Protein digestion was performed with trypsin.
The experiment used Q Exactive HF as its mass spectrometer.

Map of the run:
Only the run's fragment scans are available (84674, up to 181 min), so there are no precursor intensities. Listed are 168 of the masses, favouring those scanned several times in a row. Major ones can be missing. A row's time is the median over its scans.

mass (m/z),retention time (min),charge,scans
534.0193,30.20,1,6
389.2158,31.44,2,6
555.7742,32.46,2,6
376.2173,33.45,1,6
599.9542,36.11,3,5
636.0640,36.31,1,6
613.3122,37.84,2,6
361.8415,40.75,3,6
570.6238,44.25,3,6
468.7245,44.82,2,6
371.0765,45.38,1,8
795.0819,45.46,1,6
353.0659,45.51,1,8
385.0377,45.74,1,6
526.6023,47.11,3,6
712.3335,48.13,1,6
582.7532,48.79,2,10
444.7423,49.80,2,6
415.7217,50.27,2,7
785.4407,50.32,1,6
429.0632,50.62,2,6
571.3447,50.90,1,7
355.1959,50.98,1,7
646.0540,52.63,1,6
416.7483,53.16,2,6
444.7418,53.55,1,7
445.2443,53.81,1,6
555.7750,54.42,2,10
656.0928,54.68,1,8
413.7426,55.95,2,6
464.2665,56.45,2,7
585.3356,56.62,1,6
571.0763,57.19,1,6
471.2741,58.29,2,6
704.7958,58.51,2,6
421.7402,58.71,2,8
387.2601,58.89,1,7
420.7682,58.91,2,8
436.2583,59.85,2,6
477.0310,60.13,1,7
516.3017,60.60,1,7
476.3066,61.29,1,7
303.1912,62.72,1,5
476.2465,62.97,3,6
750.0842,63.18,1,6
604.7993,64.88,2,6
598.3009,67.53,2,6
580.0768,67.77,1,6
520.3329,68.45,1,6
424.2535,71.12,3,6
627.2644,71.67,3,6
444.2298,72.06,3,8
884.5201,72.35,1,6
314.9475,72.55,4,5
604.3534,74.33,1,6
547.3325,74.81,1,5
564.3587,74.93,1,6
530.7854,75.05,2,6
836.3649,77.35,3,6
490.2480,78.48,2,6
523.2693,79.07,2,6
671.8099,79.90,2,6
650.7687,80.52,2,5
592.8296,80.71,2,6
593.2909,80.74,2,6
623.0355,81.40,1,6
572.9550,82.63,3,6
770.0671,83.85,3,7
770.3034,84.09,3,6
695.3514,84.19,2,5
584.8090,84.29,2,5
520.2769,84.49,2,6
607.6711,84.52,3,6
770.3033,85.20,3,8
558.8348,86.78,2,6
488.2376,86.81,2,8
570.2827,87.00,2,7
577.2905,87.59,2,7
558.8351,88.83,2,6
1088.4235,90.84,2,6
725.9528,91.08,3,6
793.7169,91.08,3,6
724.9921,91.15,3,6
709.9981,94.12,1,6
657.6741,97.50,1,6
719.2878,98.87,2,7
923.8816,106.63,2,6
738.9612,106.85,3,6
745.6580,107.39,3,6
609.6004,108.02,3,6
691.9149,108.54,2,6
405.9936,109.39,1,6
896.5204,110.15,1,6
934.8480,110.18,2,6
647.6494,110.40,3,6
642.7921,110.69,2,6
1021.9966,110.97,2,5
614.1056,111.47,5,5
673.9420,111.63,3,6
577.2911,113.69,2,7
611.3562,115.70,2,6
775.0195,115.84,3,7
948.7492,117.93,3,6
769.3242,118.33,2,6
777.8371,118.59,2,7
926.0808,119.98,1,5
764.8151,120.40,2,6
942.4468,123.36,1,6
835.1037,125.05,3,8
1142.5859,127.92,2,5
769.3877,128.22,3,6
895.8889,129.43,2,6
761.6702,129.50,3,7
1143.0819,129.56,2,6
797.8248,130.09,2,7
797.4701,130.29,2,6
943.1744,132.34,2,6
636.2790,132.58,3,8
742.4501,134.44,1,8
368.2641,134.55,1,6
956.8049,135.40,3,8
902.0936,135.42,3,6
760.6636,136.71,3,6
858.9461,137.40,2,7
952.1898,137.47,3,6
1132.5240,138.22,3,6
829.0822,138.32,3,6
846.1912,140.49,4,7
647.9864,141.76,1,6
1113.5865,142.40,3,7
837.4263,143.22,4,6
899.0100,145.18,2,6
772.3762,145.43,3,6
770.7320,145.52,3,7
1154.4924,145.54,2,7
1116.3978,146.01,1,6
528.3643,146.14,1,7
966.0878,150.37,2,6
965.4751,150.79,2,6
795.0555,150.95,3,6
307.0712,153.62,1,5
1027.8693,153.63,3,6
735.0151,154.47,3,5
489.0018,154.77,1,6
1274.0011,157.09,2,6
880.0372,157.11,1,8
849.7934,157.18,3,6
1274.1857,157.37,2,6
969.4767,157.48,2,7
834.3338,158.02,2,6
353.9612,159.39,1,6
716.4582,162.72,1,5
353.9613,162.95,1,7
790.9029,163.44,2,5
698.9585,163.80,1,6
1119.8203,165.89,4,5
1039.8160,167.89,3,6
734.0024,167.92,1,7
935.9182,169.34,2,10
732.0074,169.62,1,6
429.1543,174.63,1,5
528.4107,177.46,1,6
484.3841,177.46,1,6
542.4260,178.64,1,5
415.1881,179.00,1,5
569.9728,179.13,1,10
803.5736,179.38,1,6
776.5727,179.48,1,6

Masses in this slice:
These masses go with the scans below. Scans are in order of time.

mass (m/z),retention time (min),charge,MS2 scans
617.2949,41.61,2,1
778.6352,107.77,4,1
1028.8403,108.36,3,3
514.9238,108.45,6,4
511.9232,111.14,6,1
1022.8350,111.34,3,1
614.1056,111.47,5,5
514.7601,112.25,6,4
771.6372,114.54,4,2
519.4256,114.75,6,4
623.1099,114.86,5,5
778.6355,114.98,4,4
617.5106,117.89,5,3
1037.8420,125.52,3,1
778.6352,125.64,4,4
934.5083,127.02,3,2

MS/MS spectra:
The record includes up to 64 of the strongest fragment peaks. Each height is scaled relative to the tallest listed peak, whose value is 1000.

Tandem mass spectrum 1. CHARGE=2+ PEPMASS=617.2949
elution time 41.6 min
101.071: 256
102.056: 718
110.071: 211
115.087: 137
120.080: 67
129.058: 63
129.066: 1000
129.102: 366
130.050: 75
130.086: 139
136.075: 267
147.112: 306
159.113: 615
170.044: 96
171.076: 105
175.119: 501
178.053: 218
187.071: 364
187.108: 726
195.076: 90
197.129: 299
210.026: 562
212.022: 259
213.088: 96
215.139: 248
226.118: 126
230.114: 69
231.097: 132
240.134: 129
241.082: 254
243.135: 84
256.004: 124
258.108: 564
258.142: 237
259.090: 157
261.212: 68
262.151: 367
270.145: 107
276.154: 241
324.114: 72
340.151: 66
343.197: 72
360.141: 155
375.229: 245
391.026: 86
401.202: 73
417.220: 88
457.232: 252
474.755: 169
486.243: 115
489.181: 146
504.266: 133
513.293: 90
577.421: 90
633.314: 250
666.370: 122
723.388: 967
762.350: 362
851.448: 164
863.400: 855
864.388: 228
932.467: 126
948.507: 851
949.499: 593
Annotated peaks:
129.066	b2
863.400	y7
102.056	imm(E)
258.108	b3
129.102	y1-H2O
762.350	y6
147.112	y1
101.071	a2
633.314	y5
276.154	y2
258.142	y2-H2O
360.141	int(TEE)
489.181	int(TEEE)
130.086	y1-NH3
504.266	y4
401.202	int(GELT)
230.114	a3
Best hit: AGELTEEEVEK
Estimated confidence: very strong

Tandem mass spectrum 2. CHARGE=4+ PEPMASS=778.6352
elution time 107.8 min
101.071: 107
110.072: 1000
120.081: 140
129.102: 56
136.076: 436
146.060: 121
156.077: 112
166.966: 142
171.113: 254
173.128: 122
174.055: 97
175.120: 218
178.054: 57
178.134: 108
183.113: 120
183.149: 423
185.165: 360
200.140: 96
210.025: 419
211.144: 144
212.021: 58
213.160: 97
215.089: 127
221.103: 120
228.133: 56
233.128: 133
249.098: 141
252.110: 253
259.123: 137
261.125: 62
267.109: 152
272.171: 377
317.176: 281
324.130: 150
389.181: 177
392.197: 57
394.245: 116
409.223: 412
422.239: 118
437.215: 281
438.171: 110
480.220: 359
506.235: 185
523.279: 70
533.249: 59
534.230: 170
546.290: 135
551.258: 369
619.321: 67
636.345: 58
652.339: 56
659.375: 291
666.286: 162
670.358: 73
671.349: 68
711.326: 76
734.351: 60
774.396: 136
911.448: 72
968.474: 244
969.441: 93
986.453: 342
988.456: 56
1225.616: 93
Annotated peaks:
110.072	imm(H)
136.076	imm(Y)
409.223	y3
272.171	y2
659.375	y5
968.474	y8
175.120	y1
120.081	imm(F)
774.396	y6
546.290	y4
422.239	int(PPAGV)
101.071	imm(Q)
1225.616	y11
911.448	y7
392.197	y3-NH3
228.133	int(AGV)
Best hit: (me2)-TPPAGVFYQGWSATPIANGSLGHDIHHPR
Estimated confidence: weak

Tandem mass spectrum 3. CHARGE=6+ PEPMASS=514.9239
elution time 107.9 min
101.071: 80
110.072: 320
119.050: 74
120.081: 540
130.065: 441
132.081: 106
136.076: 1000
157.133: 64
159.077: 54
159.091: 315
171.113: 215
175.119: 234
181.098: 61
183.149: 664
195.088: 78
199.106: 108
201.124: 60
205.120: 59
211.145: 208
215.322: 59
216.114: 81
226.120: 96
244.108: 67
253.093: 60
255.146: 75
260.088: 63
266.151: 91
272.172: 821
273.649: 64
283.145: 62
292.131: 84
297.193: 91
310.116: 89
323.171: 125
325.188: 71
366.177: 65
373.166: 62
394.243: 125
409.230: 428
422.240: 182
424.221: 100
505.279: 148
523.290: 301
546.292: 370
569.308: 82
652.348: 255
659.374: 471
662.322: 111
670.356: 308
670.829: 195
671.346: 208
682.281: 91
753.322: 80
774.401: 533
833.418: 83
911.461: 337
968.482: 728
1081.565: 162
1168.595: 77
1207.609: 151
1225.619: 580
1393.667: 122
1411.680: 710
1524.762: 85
Annotated peaks:
136.076	imm(Y)
272.172	y2
968.482	y8
1411.680	y13
183.149	int(PI-CO)
1225.619	y11
120.081	imm(F)
774.401	y6
659.374	y5
409.230	y3
546.292	y4
911.461	y7
110.072	imm(H)
159.091	imm(W)
670.356	b7
523.290	b6
652.348	b7-H2O
175.119	y1
171.113	a2
211.145	int(PI)
670.829	y12^2
422.240	int(PPAGV)
1081.565	y9
1207.609	y11-H2O
505.279	b6-H2O
323.171	int(PPAG)
1393.667	y13-H2O
662.322	y12-NH3^2
199.106	b2
424.221	b5
226.120	int(PAG)
266.151	int(PPA)
310.116	int(GHD)
1524.762	y14
292.131	int(YQ)
833.418	b8
569.308	int(PPAGVF)
216.114	int(GW-CO)
101.071	imm(Q)
195.088	int(GH)
1168.595	y10
255.146	y2-NH3
325.188	int(PAGV)
244.108	int(GW)
366.177	int(HDI)
273.649	y4^2
260.088	int(N(deam)GS)
181.098	b2-H2O
253.093	int(HD)
201.124	int(SL)
205.120	y3^2
159.077	int(SA)
Best hit: TPPAGVFYQGWSATPIAN(deam)GSLGHDIHHPR
Estimated confidence: very strong

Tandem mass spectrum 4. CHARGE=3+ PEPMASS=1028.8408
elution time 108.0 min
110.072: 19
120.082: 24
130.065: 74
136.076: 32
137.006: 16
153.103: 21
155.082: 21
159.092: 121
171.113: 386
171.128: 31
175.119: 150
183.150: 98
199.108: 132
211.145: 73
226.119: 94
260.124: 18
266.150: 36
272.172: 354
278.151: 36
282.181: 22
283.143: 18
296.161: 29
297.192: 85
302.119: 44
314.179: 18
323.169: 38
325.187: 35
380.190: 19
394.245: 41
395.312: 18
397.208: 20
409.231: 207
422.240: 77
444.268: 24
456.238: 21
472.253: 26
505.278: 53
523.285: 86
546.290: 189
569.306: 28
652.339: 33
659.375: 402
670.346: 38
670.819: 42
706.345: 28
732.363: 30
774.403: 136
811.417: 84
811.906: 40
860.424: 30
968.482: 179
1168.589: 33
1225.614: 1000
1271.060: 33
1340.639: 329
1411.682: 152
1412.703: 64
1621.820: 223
The same neutral mass as scan 3, in a different charge state and at about the same time. Recurring here: scan 3's y4, y5, y6, y8, y10, y11, y12^2 and y13.
Annotated peaks:
1225.614	y11
659.375	y5
171.113	a2
272.172	y2
1340.639	y12
1621.820	y15
409.231	y3
546.290	y4
968.482	y8
1411.682	y13
175.119	y1
774.403	y6
199.108	b2
159.092	imm(W)
183.150	int(PI-CO)
226.119	int(PAG)
523.285	b6
811.417	y15^2
422.240	int(PPAGV)
211.145	int(PI)
505.278	b6-H2O
670.819	y12^2
323.169	int(PPAG)
670.346	b7
278.151	b3-H2O
266.150	int(PPA)
325.187	int(PAGV)
652.339	b7-H2O
1168.589	y10
136.076	imm(Y)
296.161	b3
706.345	y13^2
569.306	int(PPAGVF)
472.253	int(PAGVF)
120.082	imm(F)
282.181	int(PIA)
456.238	y7^2
397.208	int(PIAN(deam))
110.072	imm(H)
260.124	int(SAT)
Best hit: TPPAGVFYQGWSATPIAN(deam)GSLGHDIHHPR
Estimated confidence: very strong

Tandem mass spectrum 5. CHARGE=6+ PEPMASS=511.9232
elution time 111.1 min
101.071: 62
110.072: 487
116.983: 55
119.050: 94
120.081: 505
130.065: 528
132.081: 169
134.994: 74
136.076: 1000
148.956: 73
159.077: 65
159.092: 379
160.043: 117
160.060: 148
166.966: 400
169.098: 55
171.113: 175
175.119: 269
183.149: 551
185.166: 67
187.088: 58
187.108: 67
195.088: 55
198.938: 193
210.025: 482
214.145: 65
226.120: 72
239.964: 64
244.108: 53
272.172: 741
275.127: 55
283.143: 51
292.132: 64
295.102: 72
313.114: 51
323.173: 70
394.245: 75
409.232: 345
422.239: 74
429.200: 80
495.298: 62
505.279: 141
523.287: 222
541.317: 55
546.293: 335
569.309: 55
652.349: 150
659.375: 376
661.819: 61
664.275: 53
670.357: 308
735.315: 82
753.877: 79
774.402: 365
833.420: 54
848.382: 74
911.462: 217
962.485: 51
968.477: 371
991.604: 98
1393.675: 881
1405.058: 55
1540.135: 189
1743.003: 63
Against scan 3, the neutral mass is about 18.00 Da lighter. Shared peaks include scan 3's y1, y2, y3, y4, y5, y6, y7 and y8. Shifted by that mass, divided by the ion's charge: that scan's y12^2 to 661.819, y13 to 1393.675.
Annotated peaks:
136.076	imm(Y)
1393.675	y13
272.172	y2
120.081	imm(F)
110.072	imm(H)
159.092	imm(W)
659.375	y5
968.477	y8
774.402	y6
409.232	y3
546.293	y4
670.357	b7
175.119	y1
523.287	b6
911.462	y7
171.113	a2
652.349	b7-H2O
505.279	b6-H2O
753.877	y14^2
422.239	int(PPAGV)
226.120	int(PAG)
323.173	int(PPAG)
159.077	int(SA)
292.132	int(YQ)
101.071	imm(Q)
661.819	y12^2
569.309	int(PPAGVF)
275.127	int(HH)
195.088	int(GH)
169.098	int(PA)
833.420	b8
244.108	int(GW)
313.114	int(AN(-nh3)GS)
Best hit: TPPAGVFYQGWSATPIAN(-nh3)GSLGHDIHHPR
Estimated confidence: moderate

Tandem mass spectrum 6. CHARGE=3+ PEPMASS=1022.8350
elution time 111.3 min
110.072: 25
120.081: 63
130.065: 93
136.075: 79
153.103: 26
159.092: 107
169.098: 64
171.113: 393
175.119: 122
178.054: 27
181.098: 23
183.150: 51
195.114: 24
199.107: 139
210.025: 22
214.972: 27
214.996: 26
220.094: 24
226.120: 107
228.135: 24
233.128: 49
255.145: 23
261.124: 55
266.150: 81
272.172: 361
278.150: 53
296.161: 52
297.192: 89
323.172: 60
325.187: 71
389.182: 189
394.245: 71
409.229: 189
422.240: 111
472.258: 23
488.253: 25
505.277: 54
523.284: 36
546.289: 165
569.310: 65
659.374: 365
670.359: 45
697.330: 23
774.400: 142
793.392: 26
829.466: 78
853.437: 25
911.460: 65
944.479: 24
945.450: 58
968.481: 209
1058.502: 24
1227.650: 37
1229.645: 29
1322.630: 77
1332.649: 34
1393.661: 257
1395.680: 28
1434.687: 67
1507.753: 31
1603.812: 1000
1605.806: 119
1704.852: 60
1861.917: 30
Against scan 3, this peptide measures about 18.02 Da lighter. Shared peaks include that scan's y1, y2, y3, y4, y5, y6, y7 and y8. Shifted by that mass: that scan's y13 to 1393.661.
Annotated peaks:
1603.812	y15
171.113	a2
659.374	y5
272.172	y2
1393.661	y13
968.481	y8
409.229	y3
546.289	y4
774.400	y6
199.107	b2
175.119	y1
422.240	int(PPAGV)
159.092	imm(W)
226.120	int(PAG)
266.150	int(PPA)
136.075	imm(Y)
1322.630	y12
325.187	int(PAGV)
1434.687	y27^2
569.310	int(PPAGVF)
911.460	y7
169.098	int(PA)
120.081	imm(F)
323.172	int(PPAG)
1704.852	y16
505.277	b6-H2O
278.150	b3-H2O
296.161	b3
670.359	b7
523.284	b6
793.392	y15-H2O^2
110.072	imm(H)
228.135	int(AGV)
195.114	int(PP)
697.330	y13^2
181.098	b2-H2O
255.145	y2-NH3
472.258	int(PAGVF)
Best hit: TPPAGVFYQGWSATPIAN(-nh3)GSLGHDIHHPR
Estimated confidence: moderate

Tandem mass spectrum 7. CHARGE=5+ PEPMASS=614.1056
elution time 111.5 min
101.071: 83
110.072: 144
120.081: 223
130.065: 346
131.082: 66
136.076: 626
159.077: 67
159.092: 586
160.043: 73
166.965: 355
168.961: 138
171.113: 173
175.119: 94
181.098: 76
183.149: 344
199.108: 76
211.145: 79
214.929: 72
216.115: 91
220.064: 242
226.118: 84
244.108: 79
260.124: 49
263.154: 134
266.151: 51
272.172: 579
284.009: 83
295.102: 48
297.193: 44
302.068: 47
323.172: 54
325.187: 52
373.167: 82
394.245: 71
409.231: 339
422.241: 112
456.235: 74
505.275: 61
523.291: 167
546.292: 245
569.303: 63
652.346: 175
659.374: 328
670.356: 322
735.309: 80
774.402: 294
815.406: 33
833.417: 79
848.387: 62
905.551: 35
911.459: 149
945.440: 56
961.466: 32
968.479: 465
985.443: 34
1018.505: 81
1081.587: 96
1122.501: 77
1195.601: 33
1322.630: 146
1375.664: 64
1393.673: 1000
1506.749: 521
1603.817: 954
Against scan 3, the neutral mass is about 18.01 Da lighter. Shared peaks include scan 3's y1, y2, y3, y4, y5, y6, y7 and y8. Shifted by that mass: scan 3's y13 to 1393.673, y14 to 1506.749.
Annotated peaks:
1393.673	y13
1603.817	y15
136.076	imm(Y)
159.092	imm(W)
272.172	y2
1506.749	y14
968.479	y8
183.149	int(PI-CO)
409.231	y3
659.374	y5
670.356	b7
774.402	y6
546.292	y4
120.081	imm(F)
652.346	b7-H2O
171.113	a2
523.291	b6
911.459	y7
1322.630	y12
110.072	imm(H)
422.241	int(PPAGV)
175.119	y1
216.115	int(GW-CO)
226.118	int(PAG)
101.071	imm(Q)
1018.505	b10
833.417	b8
211.145	int(PI)
244.108	int(GW)
199.108	b2
181.098	b2-H2O
456.235	y7^2
159.077	int(SA)
131.082	int(SA-CO)
1375.664	y13-H2O
505.275	b6-H2O
323.172	int(PPAG)
325.187	int(PAGV)
266.151	int(PPA)
260.124	int(SAT)
815.406	b8-H2O
961.466	b9
Best hit: TPPAGVFYQGWSATPIAN(-nh3)GSLGHDIHHPR
Estimated confidence: moderate

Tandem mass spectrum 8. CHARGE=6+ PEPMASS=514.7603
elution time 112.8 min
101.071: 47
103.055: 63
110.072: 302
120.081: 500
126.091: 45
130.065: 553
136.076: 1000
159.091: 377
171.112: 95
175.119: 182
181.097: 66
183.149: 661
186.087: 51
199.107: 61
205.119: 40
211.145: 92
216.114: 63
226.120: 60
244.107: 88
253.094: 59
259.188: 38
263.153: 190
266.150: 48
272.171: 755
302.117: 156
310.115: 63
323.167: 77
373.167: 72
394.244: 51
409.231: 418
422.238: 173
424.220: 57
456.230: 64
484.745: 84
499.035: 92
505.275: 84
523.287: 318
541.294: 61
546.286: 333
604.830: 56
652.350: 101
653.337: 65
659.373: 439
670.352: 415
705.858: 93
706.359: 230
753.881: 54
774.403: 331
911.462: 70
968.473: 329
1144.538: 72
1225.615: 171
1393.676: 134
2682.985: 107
Against scan 3, this peptide measures about 0.98 Da lighter. The peaks in common include scan 3's y3, y3^2, y4, y5, y6, y7, y8 and y11.
Annotated peaks:
136.076	imm(Y)
272.171	y2
183.149	int(PI-CO)
120.081	imm(F)
659.373	y5
409.231	y3
670.352	b7
159.091	imm(W)
546.286	y4
774.403	y6
968.473	y8
523.287	b6
110.072	imm(H)
175.119	y1
422.238	int(PPAGV)
1225.615	y11
1393.676	y13-NH3
652.350	b7-H2O
171.112	a2
705.858	y13^2
211.145	int(PI)
244.107	int(GW)
484.745	y8^2
505.275	b6-H2O
911.462	y7
181.097	b2-H2O
456.230	y7^2
216.114	int(GW-CO)
310.115	int(GHD)
199.107	b2
541.294	y9^2
226.120	int(PAG)
253.094	int(HD)
424.220	b5
753.881	y14-NH3^2
186.087	int(QG)
266.150	int(PPA)
101.071	imm(Q)
205.119	y3^2
Best hit: TPPAGVFYQGWSATPIANGSLGHDIHHPR
Estimated confidence: very strong

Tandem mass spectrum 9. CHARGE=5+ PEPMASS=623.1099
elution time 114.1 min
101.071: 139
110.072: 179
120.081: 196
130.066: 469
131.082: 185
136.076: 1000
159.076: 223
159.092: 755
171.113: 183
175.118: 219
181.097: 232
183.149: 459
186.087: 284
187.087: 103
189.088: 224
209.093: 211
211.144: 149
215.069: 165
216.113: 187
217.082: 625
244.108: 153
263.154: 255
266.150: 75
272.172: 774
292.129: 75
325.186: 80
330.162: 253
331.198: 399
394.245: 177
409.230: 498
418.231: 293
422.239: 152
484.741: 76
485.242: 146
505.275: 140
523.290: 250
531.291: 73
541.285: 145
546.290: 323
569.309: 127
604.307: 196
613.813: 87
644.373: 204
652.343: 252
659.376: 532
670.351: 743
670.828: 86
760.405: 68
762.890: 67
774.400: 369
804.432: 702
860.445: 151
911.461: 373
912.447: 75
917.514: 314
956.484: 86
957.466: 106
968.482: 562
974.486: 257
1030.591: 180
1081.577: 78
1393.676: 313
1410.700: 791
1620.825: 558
Annotated peaks:
136.076	imm(Y)
1410.700	y13
272.172	y2
159.092	imm(W)
968.482	y8
1620.825	y15
659.376	y5
409.230	y3
183.149	int(PI-CO)
911.461	y7
774.400	y6
546.290	y4
1393.676	y13-NH3
186.087	int(QG)
159.076	int(SA)
175.118	y1
120.081	imm(F)
604.307	y11-H2O^2
216.113	int(GW-CO)
131.082	int(SA-CO)
171.113	int(LG)
110.072	imm(H)
244.108	int(GW)
422.239	int(PPAGV)
211.144	int(PI)
541.285	y9^2
101.071	imm(Q)
569.309	int(PPAGVF)
325.186	int(PAGV)
1081.577	y9
484.741	y8^2
266.150	int(PPA)
292.129	int(YQ)
Best hit: (me2)-TPPAGVFYQGWSATPIANGSLGHDIHHPR
Estimated confidence: weak

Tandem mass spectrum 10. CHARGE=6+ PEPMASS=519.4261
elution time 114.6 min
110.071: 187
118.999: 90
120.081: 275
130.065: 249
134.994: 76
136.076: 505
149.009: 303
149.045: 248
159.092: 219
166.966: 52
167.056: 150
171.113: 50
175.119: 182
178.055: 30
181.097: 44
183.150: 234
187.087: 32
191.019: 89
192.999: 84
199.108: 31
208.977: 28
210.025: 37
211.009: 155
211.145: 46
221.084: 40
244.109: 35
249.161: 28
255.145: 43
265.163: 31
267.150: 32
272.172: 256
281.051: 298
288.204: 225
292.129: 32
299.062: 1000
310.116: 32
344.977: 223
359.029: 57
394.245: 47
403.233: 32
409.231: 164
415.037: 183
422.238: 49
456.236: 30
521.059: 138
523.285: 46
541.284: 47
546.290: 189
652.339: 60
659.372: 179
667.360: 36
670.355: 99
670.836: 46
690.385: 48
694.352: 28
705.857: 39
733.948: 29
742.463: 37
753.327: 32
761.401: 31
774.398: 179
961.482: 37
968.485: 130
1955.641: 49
Annotated peaks:
136.076	imm(Y)
120.081	imm(F)
272.172	y2
159.092	imm(W)
546.290	y4
110.071	imm(H)
175.119	y1
659.372	y5
774.398	y6
409.231	y3
968.485	y8
422.238	int(PPAGV)
541.284	y9^2
255.145	y2-NH3
705.857	y13^2
310.116	int(GHD)
456.236	y7^2
Best hit: (me2)-TPPAGVFYQGWSATPIANGSLGHDIHHPR
Estimated confidence: weak

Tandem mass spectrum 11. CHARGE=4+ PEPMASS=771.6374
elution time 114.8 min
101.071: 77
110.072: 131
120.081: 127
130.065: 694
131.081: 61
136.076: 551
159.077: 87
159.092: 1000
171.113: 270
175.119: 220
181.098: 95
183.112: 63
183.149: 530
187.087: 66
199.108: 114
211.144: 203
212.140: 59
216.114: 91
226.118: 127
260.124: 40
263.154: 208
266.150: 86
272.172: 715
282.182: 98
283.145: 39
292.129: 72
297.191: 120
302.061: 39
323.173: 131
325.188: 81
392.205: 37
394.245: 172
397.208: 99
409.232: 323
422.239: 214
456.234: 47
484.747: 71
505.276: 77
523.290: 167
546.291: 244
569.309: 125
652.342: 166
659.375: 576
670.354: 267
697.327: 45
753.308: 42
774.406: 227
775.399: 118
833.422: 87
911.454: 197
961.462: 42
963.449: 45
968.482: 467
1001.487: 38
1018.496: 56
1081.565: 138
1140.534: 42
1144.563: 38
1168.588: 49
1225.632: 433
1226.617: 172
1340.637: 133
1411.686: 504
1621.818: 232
Same neutral mass as scan 8, in a different charge state, but 2 min later. Shared peaks include that scan's y4, y5, y6, y7, y7^2, y8, y8^2 and y11.
Annotated peaks:
159.092	imm(W)
272.172	y2
659.375	y5
136.076	imm(Y)
183.149	int(PI-CO)
968.482	y8
1225.632	y11
409.232	y3
171.113	a2
670.354	b7
546.291	y4
774.406	y6
175.119	y1
422.239	int(PPAGV)
211.144	int(PI)
911.454	y7
523.290	b6
652.342	b7-H2O
1081.565	y9
323.173	int(PPAG)
110.072	imm(H)
226.118	int(PAG)
120.081	imm(F)
569.309	int(PPAGVF)
199.108	b2
282.182	int(PIA)
181.098	b2-H2O
833.422	b8
159.077	int(SA)
266.150	int(PPA)
325.188	int(PAGV)
505.276	b6-H2O
101.071	imm(Q)
292.129	int(YQ)
484.747	y8^2
131.081	int(SA-CO)
1018.496	b10
1168.588	y10
456.234	y7^2
260.124	int(SAT)
1001.487	b10-NH3
392.205	y3-NH3
Best hit: TPPAGVFYQGWSATPIANGSLGHDIHHPR
Estimated confidence: very strong

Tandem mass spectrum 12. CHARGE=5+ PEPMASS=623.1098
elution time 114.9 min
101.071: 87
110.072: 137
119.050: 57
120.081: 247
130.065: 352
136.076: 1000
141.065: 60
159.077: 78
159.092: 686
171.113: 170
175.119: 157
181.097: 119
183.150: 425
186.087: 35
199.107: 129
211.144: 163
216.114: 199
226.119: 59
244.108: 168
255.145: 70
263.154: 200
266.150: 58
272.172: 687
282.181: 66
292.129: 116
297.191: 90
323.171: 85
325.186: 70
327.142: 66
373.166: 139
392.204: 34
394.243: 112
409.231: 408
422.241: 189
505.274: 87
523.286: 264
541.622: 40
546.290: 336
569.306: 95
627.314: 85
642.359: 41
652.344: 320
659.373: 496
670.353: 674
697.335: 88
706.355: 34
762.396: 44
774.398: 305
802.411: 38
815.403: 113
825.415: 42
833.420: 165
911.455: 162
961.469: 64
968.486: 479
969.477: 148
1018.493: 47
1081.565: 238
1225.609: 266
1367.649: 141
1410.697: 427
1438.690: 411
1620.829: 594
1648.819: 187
Compared with scan 11, the neutral mass is about 27.99 Da heavier. Shared peaks include scan 11's y3, y4, y5, y6, y7, y8, y9 and y11.
Annotated peaks:
136.076	imm(Y)
272.172	y2
159.092	imm(W)
1620.829	y15
659.373	y5
968.486	y8
1410.697	y13
183.150	int(PI-CO)
409.231	y3
546.290	y4
774.398	y6
1225.609	y11
120.081	imm(F)
1081.565	y9
216.114	int(GW-CO)
422.241	int(PPAGV)
171.113	int(LG)
244.108	int(GW)
211.144	int(PI)
911.455	y7
175.119	y1
110.072	imm(H)
199.107	int(TP)
181.097	int(TP-H2O)
292.129	int(YQ)
569.306	int(PPAGVF)
697.335	y13-NH3^2
101.071	imm(Q)
323.171	int(PPAG)
159.077	int(SA)
255.145	y2-NH3
325.186	int(PAGV)
282.181	int(PIA)
141.065	int(SA-H2O)
226.119	int(PAG)
266.150	int(PPA)
762.396	y14^2
802.411	y15-NH3^2
186.087	int(QG)
392.204	y3-NH3
Best hit: (me2)-TPPAGVFYQGWSATPIANGSLGHDIHHPR
Estimated confidence: strong

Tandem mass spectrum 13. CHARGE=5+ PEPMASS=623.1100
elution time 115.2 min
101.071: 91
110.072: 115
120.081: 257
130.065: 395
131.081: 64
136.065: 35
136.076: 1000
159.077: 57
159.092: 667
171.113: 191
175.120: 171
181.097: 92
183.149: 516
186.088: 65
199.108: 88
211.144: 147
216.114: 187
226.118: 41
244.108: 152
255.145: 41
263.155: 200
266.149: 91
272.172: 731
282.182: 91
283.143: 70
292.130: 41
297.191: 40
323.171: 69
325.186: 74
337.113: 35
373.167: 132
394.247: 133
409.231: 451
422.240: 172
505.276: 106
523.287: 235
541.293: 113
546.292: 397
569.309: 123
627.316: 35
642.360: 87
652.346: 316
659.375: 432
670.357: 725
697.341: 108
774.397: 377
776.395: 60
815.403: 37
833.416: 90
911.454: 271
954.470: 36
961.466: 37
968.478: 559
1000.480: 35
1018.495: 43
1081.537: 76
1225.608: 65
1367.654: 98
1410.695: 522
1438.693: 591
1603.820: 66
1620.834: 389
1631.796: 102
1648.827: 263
Compared with scan 11, the neutral mass is about 27.99 Da heavier. The peaks in common include that scan's y1, y2, y3, y4, y5, y6, y7 and y8.
Annotated peaks:
136.076	imm(Y)
272.172	y2
670.357	b7
159.092	imm(W)
1438.693	y13
968.478	y8
183.149	int(PI-CO)
409.231	y3
659.375	y5
546.292	y4
774.397	y6
652.346	b7-H2O
911.454	y7
1648.827	y15
120.081	imm(F)
523.287	b6
171.113	a2
216.114	int(GW-CO)
422.240	int(PPAGV)
175.120	y1
244.108	int(GW)
211.144	int(PI)
569.309	int(PPAGVF)
110.072	imm(H)
541.293	y9^2
505.276	b6-H2O
1631.796	y15-NH3
1367.654	y12
181.097	b2-H2O
282.182	int(PIA)
266.149	int(PPA)
101.071	imm(Q)
833.416	b8
199.108	b2
642.360	a7
325.186	int(PAGV)
323.171	int(PPAG)
186.088	int(QG)
131.081	int(SA-CO)
776.395	y14^2
159.077	int(SA)
1018.495	b10
292.130	int(YQ)
255.145	y2-NH3
226.118	int(PAG)
815.403	b8-H2O
961.466	b9
954.470	y18^2
627.316	y11^2
1000.480	b10-H2O
Best hit: TPPAGVFYQGWSATPIANGS(fo)LGHDIHHPR
Estimated confidence: strong

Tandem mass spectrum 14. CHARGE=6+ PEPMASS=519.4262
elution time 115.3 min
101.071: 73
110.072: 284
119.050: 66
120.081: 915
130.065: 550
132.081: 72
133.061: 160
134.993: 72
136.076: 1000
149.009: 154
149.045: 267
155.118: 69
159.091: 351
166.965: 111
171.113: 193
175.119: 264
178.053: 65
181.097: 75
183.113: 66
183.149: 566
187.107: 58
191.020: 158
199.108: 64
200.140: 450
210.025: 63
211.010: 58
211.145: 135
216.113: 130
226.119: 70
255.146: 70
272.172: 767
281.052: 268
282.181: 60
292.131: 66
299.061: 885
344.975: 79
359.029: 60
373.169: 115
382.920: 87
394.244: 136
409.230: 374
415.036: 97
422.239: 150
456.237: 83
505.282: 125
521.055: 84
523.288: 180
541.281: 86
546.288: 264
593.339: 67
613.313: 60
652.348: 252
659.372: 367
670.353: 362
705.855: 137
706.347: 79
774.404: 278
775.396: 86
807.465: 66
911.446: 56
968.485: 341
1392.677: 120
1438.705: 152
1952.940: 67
Annotated peaks:
136.076	imm(Y)
120.081	imm(F)
272.172	y2
183.149	int(PI-CO)
409.230	y3
659.372	y5
159.091	imm(W)
968.485	y8
110.072	imm(H)
774.404	y6
175.119	y1
546.288	y4
171.113	int(LG)
422.239	int(PPAGV)
705.855	y13^2
211.145	int(PI)
1392.677	y13-H2O
541.281	y9^2
456.237	y7^2
181.097	int(TP-H2O)
101.071	imm(Q)
226.119	int(PAG)
255.146	y2-NH3
292.131	int(YQ)
199.108	int(TP)
613.313	y11^2
282.181	int(PIA)
911.446	y7
Best hit: (me2)-TPPAGVFYQGWSATPIANGSLGHDIHHPR
Estimated confidence: weak

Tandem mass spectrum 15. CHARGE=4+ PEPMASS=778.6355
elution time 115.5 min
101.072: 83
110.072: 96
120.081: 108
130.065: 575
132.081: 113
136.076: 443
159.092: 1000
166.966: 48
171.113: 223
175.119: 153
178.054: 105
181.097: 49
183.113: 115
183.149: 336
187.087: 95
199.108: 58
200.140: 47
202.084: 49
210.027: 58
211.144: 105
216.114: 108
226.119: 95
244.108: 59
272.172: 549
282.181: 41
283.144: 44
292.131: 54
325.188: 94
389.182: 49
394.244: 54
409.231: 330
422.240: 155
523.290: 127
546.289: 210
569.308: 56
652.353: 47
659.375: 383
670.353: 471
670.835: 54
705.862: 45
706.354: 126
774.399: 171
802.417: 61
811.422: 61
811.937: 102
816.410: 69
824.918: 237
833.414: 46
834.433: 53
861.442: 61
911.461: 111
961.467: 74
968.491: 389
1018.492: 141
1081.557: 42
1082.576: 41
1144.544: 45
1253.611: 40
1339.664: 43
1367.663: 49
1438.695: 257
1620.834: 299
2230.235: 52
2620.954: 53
Same neutral mass as scan 13, in a different charge state and at about the same time. The peaks in common include that scan's y3, y4, y5, y6, y7, y8, y12 and y13.
Annotated peaks:
159.092	imm(W)
272.172	y2
670.353	b7
136.076	imm(Y)
968.491	y8
659.375	y5
183.149	int(PI-CO)
409.231	y3
1438.695	y13
824.918	y15^2
171.113	a2
546.289	y4
774.399	y6
422.240	int(PPAGV)
175.119	y1
1018.492	b10
523.290	b6
911.461	y7
216.114	int(GW-CO)
120.081	imm(F)
211.144	int(PI)
110.072	imm(H)
226.119	int(PAG)
325.188	int(PAGV)
101.072	imm(Q)
961.467	b9
816.410	y15-NH3^2
244.108	int(GW)
199.108	b2
569.308	int(PPAGVF)
292.131	int(YQ)
181.097	b2-H2O
1367.663	y12
652.353	b7-H2O
833.414	b8
1081.557	y9
282.181	int(PIA)
1253.611	y11
Best hit: TPPAGVFYQGWSATPIANGS(fo)LGHDIHHPR
Estimated confidence: moderate
Not ruled out: TPPAGVFYQGWS(fo)ATPIANGSLGHDIHHPR [very weak]
The site of the modification is ambiguous.

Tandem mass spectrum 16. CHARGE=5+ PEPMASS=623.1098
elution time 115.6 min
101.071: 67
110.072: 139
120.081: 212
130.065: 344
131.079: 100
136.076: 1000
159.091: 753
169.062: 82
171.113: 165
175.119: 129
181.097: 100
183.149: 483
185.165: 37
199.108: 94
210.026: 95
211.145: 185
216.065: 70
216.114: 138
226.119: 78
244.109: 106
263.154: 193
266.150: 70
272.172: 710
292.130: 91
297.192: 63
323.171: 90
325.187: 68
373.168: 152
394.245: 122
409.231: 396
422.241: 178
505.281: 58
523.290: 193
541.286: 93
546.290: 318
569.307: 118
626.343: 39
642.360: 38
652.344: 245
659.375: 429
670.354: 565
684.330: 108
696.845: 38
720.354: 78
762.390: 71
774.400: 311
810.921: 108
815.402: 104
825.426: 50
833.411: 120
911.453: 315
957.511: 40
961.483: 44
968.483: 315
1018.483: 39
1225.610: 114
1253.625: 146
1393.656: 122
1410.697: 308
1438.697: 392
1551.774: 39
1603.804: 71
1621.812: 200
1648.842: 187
Annotated peaks:
136.076	imm(Y)
159.091	imm(W)
272.172	y2
670.354	b7
183.149	int(PI-CO)
659.375	y5
409.231	y3
546.290	y4
968.483	y8
911.453	y7
774.400	y6
1410.697	y13
652.344	b7-H2O
120.081	imm(F)
523.290	b6
211.145	int(PI)
422.241	int(PPAGV)
171.113	a2
110.072	imm(H)
216.114	int(GW-CO)
175.119	y1
1393.656	y13-NH3
833.411	b8
569.307	int(PPAGVF)
1225.610	y11
810.921	y15^2
244.109	int(GW)
815.402	b8-H2O
181.097	b2-H2O
199.108	b2
541.286	y9^2
292.130	int(YQ)
323.171	int(PPAG)
226.119	int(PAG)
762.390	y14^2
1603.804	y15-NH3
266.150	int(PPA)
325.187	int(PAGV)
101.071	imm(Q)
505.281	b6-H2O
961.483	b9
1018.483	b10
696.845	y13-H2O^2
642.360	a7
Best hit: TPPAGVFYQGWS(fo)ATPIANGSLGHDIHHPR
Estimated confidence: weak
Not ruled out: TPPAGVFYQGWSAT(fo)PIANGSLGHDIHHPR [very weak]; TPPAGVFYQGWSATPIANGS(fo)LGHDIHHPR [very weak]
The site of the modification is ambiguous.

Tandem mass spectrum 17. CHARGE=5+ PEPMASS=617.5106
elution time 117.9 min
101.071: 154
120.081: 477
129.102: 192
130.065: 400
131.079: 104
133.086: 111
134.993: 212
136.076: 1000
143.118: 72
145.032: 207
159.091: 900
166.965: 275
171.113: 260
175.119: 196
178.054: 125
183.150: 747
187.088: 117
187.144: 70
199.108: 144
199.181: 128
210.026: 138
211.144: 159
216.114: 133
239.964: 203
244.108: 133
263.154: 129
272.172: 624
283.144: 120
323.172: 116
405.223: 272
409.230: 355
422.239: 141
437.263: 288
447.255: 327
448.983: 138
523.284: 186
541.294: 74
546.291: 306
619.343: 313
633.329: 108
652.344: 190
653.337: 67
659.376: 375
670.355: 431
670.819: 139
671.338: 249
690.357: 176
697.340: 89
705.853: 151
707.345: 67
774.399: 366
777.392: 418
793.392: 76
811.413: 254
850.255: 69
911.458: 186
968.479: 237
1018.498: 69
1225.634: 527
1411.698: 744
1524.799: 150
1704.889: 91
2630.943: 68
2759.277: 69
The same neutral mass as scan 8, at another charge, but 5 min later. Shared peaks include scan 8's y2, y3, y4, y5, y6, y7, y8 and y13^2.
Annotated peaks:
136.076	imm(Y)
159.091	imm(W)
183.150	int(PI-CO)
272.172	y2
120.081	imm(F)
670.355	b7
659.376	y5
774.399	y6
409.230	y3
546.291	y4
171.113	a2
968.479	y8
175.119	y1
652.344	b7-H2O
911.458	y7
523.284	b6
211.144	int(PI)
101.071	imm(Q)
705.853	y13^2
199.108	b2
422.239	int(PPAGV)
216.114	int(GW-CO)
244.108	int(GW)
323.172	int(PPAG)
697.340	y13-NH3^2
1018.498	b10
Best hit: TPPAGVFYQGWSATPIANGSLGHDIHHPR
Estimated confidence: very strong

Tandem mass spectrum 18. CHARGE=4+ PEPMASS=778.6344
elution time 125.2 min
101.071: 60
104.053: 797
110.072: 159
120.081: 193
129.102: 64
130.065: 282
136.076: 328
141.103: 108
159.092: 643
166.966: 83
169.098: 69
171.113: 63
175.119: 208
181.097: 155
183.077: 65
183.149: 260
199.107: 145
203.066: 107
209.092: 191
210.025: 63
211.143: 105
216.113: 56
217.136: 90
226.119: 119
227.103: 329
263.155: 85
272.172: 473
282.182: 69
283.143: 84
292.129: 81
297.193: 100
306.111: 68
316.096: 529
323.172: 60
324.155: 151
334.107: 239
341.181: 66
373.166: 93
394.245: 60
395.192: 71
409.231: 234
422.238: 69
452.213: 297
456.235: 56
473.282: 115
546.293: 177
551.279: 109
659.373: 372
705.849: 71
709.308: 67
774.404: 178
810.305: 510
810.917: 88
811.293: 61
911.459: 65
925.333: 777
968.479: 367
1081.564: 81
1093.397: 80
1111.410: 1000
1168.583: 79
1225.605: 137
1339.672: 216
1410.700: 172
The same neutral mass as scan 13, at another charge, but 10 min later. A modification may sit on another residue here, which would move the fragments between the two sites. Shared peaks include that scan's y1, y2, y3, y4, y5, y6, y7 and y8.
Annotated peaks:
159.092	imm(W)
272.172	y2
659.373	y5
968.479	y8
227.103	b2
136.076	imm(Y)
452.213	b5
183.149	int(PI-CO)
409.231	y3
1339.672	y12
175.119	y1
120.081	imm(F)
209.092	b2-H2O
774.404	y6
546.293	y4
1410.700	y13
110.072	imm(H)
324.155	b3
199.107	a2
226.119	int(PAG)
551.279	b6
141.103	int(PA-CO)
211.143	int(PI)
810.917	y15^2
1081.564	y9
292.129	int(YQ)
395.192	b4
705.849	y13^2
422.238	int(PPAGV)
282.182	int(PIA)
169.098	int(PA)
911.459	y7
171.113	int(LG)
101.071	imm(Q)
323.172	int(PPAG)
456.235	y7^2
Best hit: (fo)-TPPAGVFYQGWSATPIANGSLGHDIHHPR
Estimated confidence: strong

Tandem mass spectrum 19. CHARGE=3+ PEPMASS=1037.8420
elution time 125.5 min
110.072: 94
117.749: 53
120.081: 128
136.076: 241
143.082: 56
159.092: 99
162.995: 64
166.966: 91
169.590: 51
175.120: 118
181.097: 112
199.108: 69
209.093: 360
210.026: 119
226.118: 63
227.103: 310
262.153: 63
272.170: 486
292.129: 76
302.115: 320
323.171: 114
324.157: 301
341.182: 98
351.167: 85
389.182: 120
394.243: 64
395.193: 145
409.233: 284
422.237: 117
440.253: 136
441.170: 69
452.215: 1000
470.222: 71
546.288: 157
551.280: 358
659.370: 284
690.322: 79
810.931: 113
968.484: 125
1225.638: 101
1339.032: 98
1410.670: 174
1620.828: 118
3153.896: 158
Annotated peaks:
452.215	b5
272.170	y2
209.093	b2-H2O
551.280	b6
227.103	b2
324.157	b3
409.233	y3
659.370	y5
136.076	imm(Y)
546.288	y4
395.193	b4
120.081	imm(F)
968.484	y8
1620.828	y15
175.120	y1
323.171	int(PPAG)
810.931	y15^2
1225.638	y11
159.092	imm(W)
110.072	imm(H)
292.129	int(YQ)
199.108	a2
226.118	int(PAG)
Best hit: (fo)-TPPAGVFYQGWSATPIANGSLGHDIHHPR
Estimated confidence: weak

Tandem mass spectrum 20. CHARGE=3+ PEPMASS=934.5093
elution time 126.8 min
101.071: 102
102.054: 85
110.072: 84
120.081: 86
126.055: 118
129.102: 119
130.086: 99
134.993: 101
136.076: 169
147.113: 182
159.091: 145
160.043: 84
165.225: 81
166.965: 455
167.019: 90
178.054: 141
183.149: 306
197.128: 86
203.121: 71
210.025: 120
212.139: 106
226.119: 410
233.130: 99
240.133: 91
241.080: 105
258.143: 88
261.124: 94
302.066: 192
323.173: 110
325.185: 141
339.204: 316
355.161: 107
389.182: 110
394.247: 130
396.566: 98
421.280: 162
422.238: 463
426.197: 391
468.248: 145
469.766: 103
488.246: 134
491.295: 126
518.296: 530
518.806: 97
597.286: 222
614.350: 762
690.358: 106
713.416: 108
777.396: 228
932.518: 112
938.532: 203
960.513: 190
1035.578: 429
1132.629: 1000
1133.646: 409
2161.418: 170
Annotated peaks:
1132.629	y10
614.350	y5
518.296	y9^2
422.238	b5
1035.578	y9
426.197	int(PQEA)
339.204	int(LPQ)
597.286	int(PLQEE)
938.532	y8
960.513	b10
147.113	y1
468.248	int(LPQE)
325.185	int(PQV)
394.247	a5
129.102	y1-H2O
932.518	a10
323.173	int(PPQ)
713.416	y6
355.161	int(PQE)
469.766	y8^2
101.071	imm(Q)
130.086	y1-NH3
258.143	y2-NH3
102.054	imm(E)
Best hit: GGPPLPQEAIPLQEELPPPQVPIEQK
Estimated confidence: strong

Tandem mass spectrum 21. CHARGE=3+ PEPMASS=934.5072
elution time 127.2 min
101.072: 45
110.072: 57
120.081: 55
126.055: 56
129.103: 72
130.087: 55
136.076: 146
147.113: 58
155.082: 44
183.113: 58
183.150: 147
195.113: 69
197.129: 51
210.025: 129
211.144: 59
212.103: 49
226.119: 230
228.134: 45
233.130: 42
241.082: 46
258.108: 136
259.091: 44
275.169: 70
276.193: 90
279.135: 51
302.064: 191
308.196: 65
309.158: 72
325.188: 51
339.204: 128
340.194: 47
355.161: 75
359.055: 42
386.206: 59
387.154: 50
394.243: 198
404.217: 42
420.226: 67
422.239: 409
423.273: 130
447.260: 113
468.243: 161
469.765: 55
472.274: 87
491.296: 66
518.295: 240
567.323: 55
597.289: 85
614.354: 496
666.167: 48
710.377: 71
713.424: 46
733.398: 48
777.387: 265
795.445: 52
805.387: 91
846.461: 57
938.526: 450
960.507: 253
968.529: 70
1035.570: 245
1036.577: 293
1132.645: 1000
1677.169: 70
Same precursor as scan 20 and at about the same time. The peaks in common include scan 20's y1, y5, y6, y8, y8^2, y9, y9^2 and y10.
Annotated peaks:
1132.645	y10
614.354	y5
938.526	y8
422.239	b5
1036.577	y9 iso1
960.507	b10
1035.570	y9
518.295	y9^2
226.119	int(PQ)
394.243	a5
468.243	int(LPQE)
183.150	int(PL-CO)
258.108	int(QE)
339.204	int(LPQ)
597.289	int(PLQEE)
355.161	int(PQE)
309.158	b4
129.103	y1-H2O
275.169	y2
195.113	int(PP)
420.226	int(PPPQ)
308.196	int(PPL)
211.144	int(PL)
386.206	y3-H2O
147.113	y1
130.087	y1-NH3
469.765	y8^2
197.129	int(VP)
325.188	int(PQV)
387.154	int(QEE)
212.103	b3
713.424	y6
241.082	int(EE-H2O)
101.072	imm(Q)
228.134	int(QV)
155.082	int(GP)
259.091	int(EE)
404.217	y3
Best hit: GGPPLPQEAIPLQEELPPPQVPIEQK
Estimated confidence: strong

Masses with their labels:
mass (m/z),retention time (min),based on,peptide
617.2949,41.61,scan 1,AGELTEEEVEK
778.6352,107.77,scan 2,(me2)-TPPAGVFYQGWSATPIANGSLGHDIHHPR (only a guess)
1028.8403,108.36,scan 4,TPPAGVFYQGWSATPIAN(deam)GSLGHDIHHPR
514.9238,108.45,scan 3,TPPAGVFYQGWSATPIAN(deam)GSLGHDIHHPR
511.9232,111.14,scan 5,TPPAGVFYQGWSATPIAN(-nh3)GSLGHDIHHPR (uncertain)
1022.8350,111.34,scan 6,TPPAGVFYQGWSATPIAN(-nh3)GSLGHDIHHPR (uncertain)
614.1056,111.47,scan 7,TPPAGVFYQGWSATPIAN(-nh3)GSLGHDIHHPR (uncertain)
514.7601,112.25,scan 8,TPPAGVFYQGWSATPIANGSLGHDIHHPR
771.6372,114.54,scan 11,TPPAGVFYQGWSATPIANGSLGHDIHHPR
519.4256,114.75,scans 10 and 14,(me2)-TPPAGVFYQGWSATPIANGSLGHDIHHPR (only a guess)
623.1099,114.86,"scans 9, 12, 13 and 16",(me2)-TPPAGVFYQGWSATPIANGSLGHDIHHPR
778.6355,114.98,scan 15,TPPAGVFYQGWSATPIANGS(fo)LGHDIHHPR (site uncertain)
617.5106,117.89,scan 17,TPPAGVFYQGWSATPIANGSLGHDIHHPR
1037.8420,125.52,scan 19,(fo)-TPPAGVFYQGWSATPIANGSLGHDIHHPR (only a guess)
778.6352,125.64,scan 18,(fo)-TPPAGVFYQGWSATPIANGSLGHDIHHPR
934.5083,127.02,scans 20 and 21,GGPPLPQEAIPLQEELPPPQVPIEQK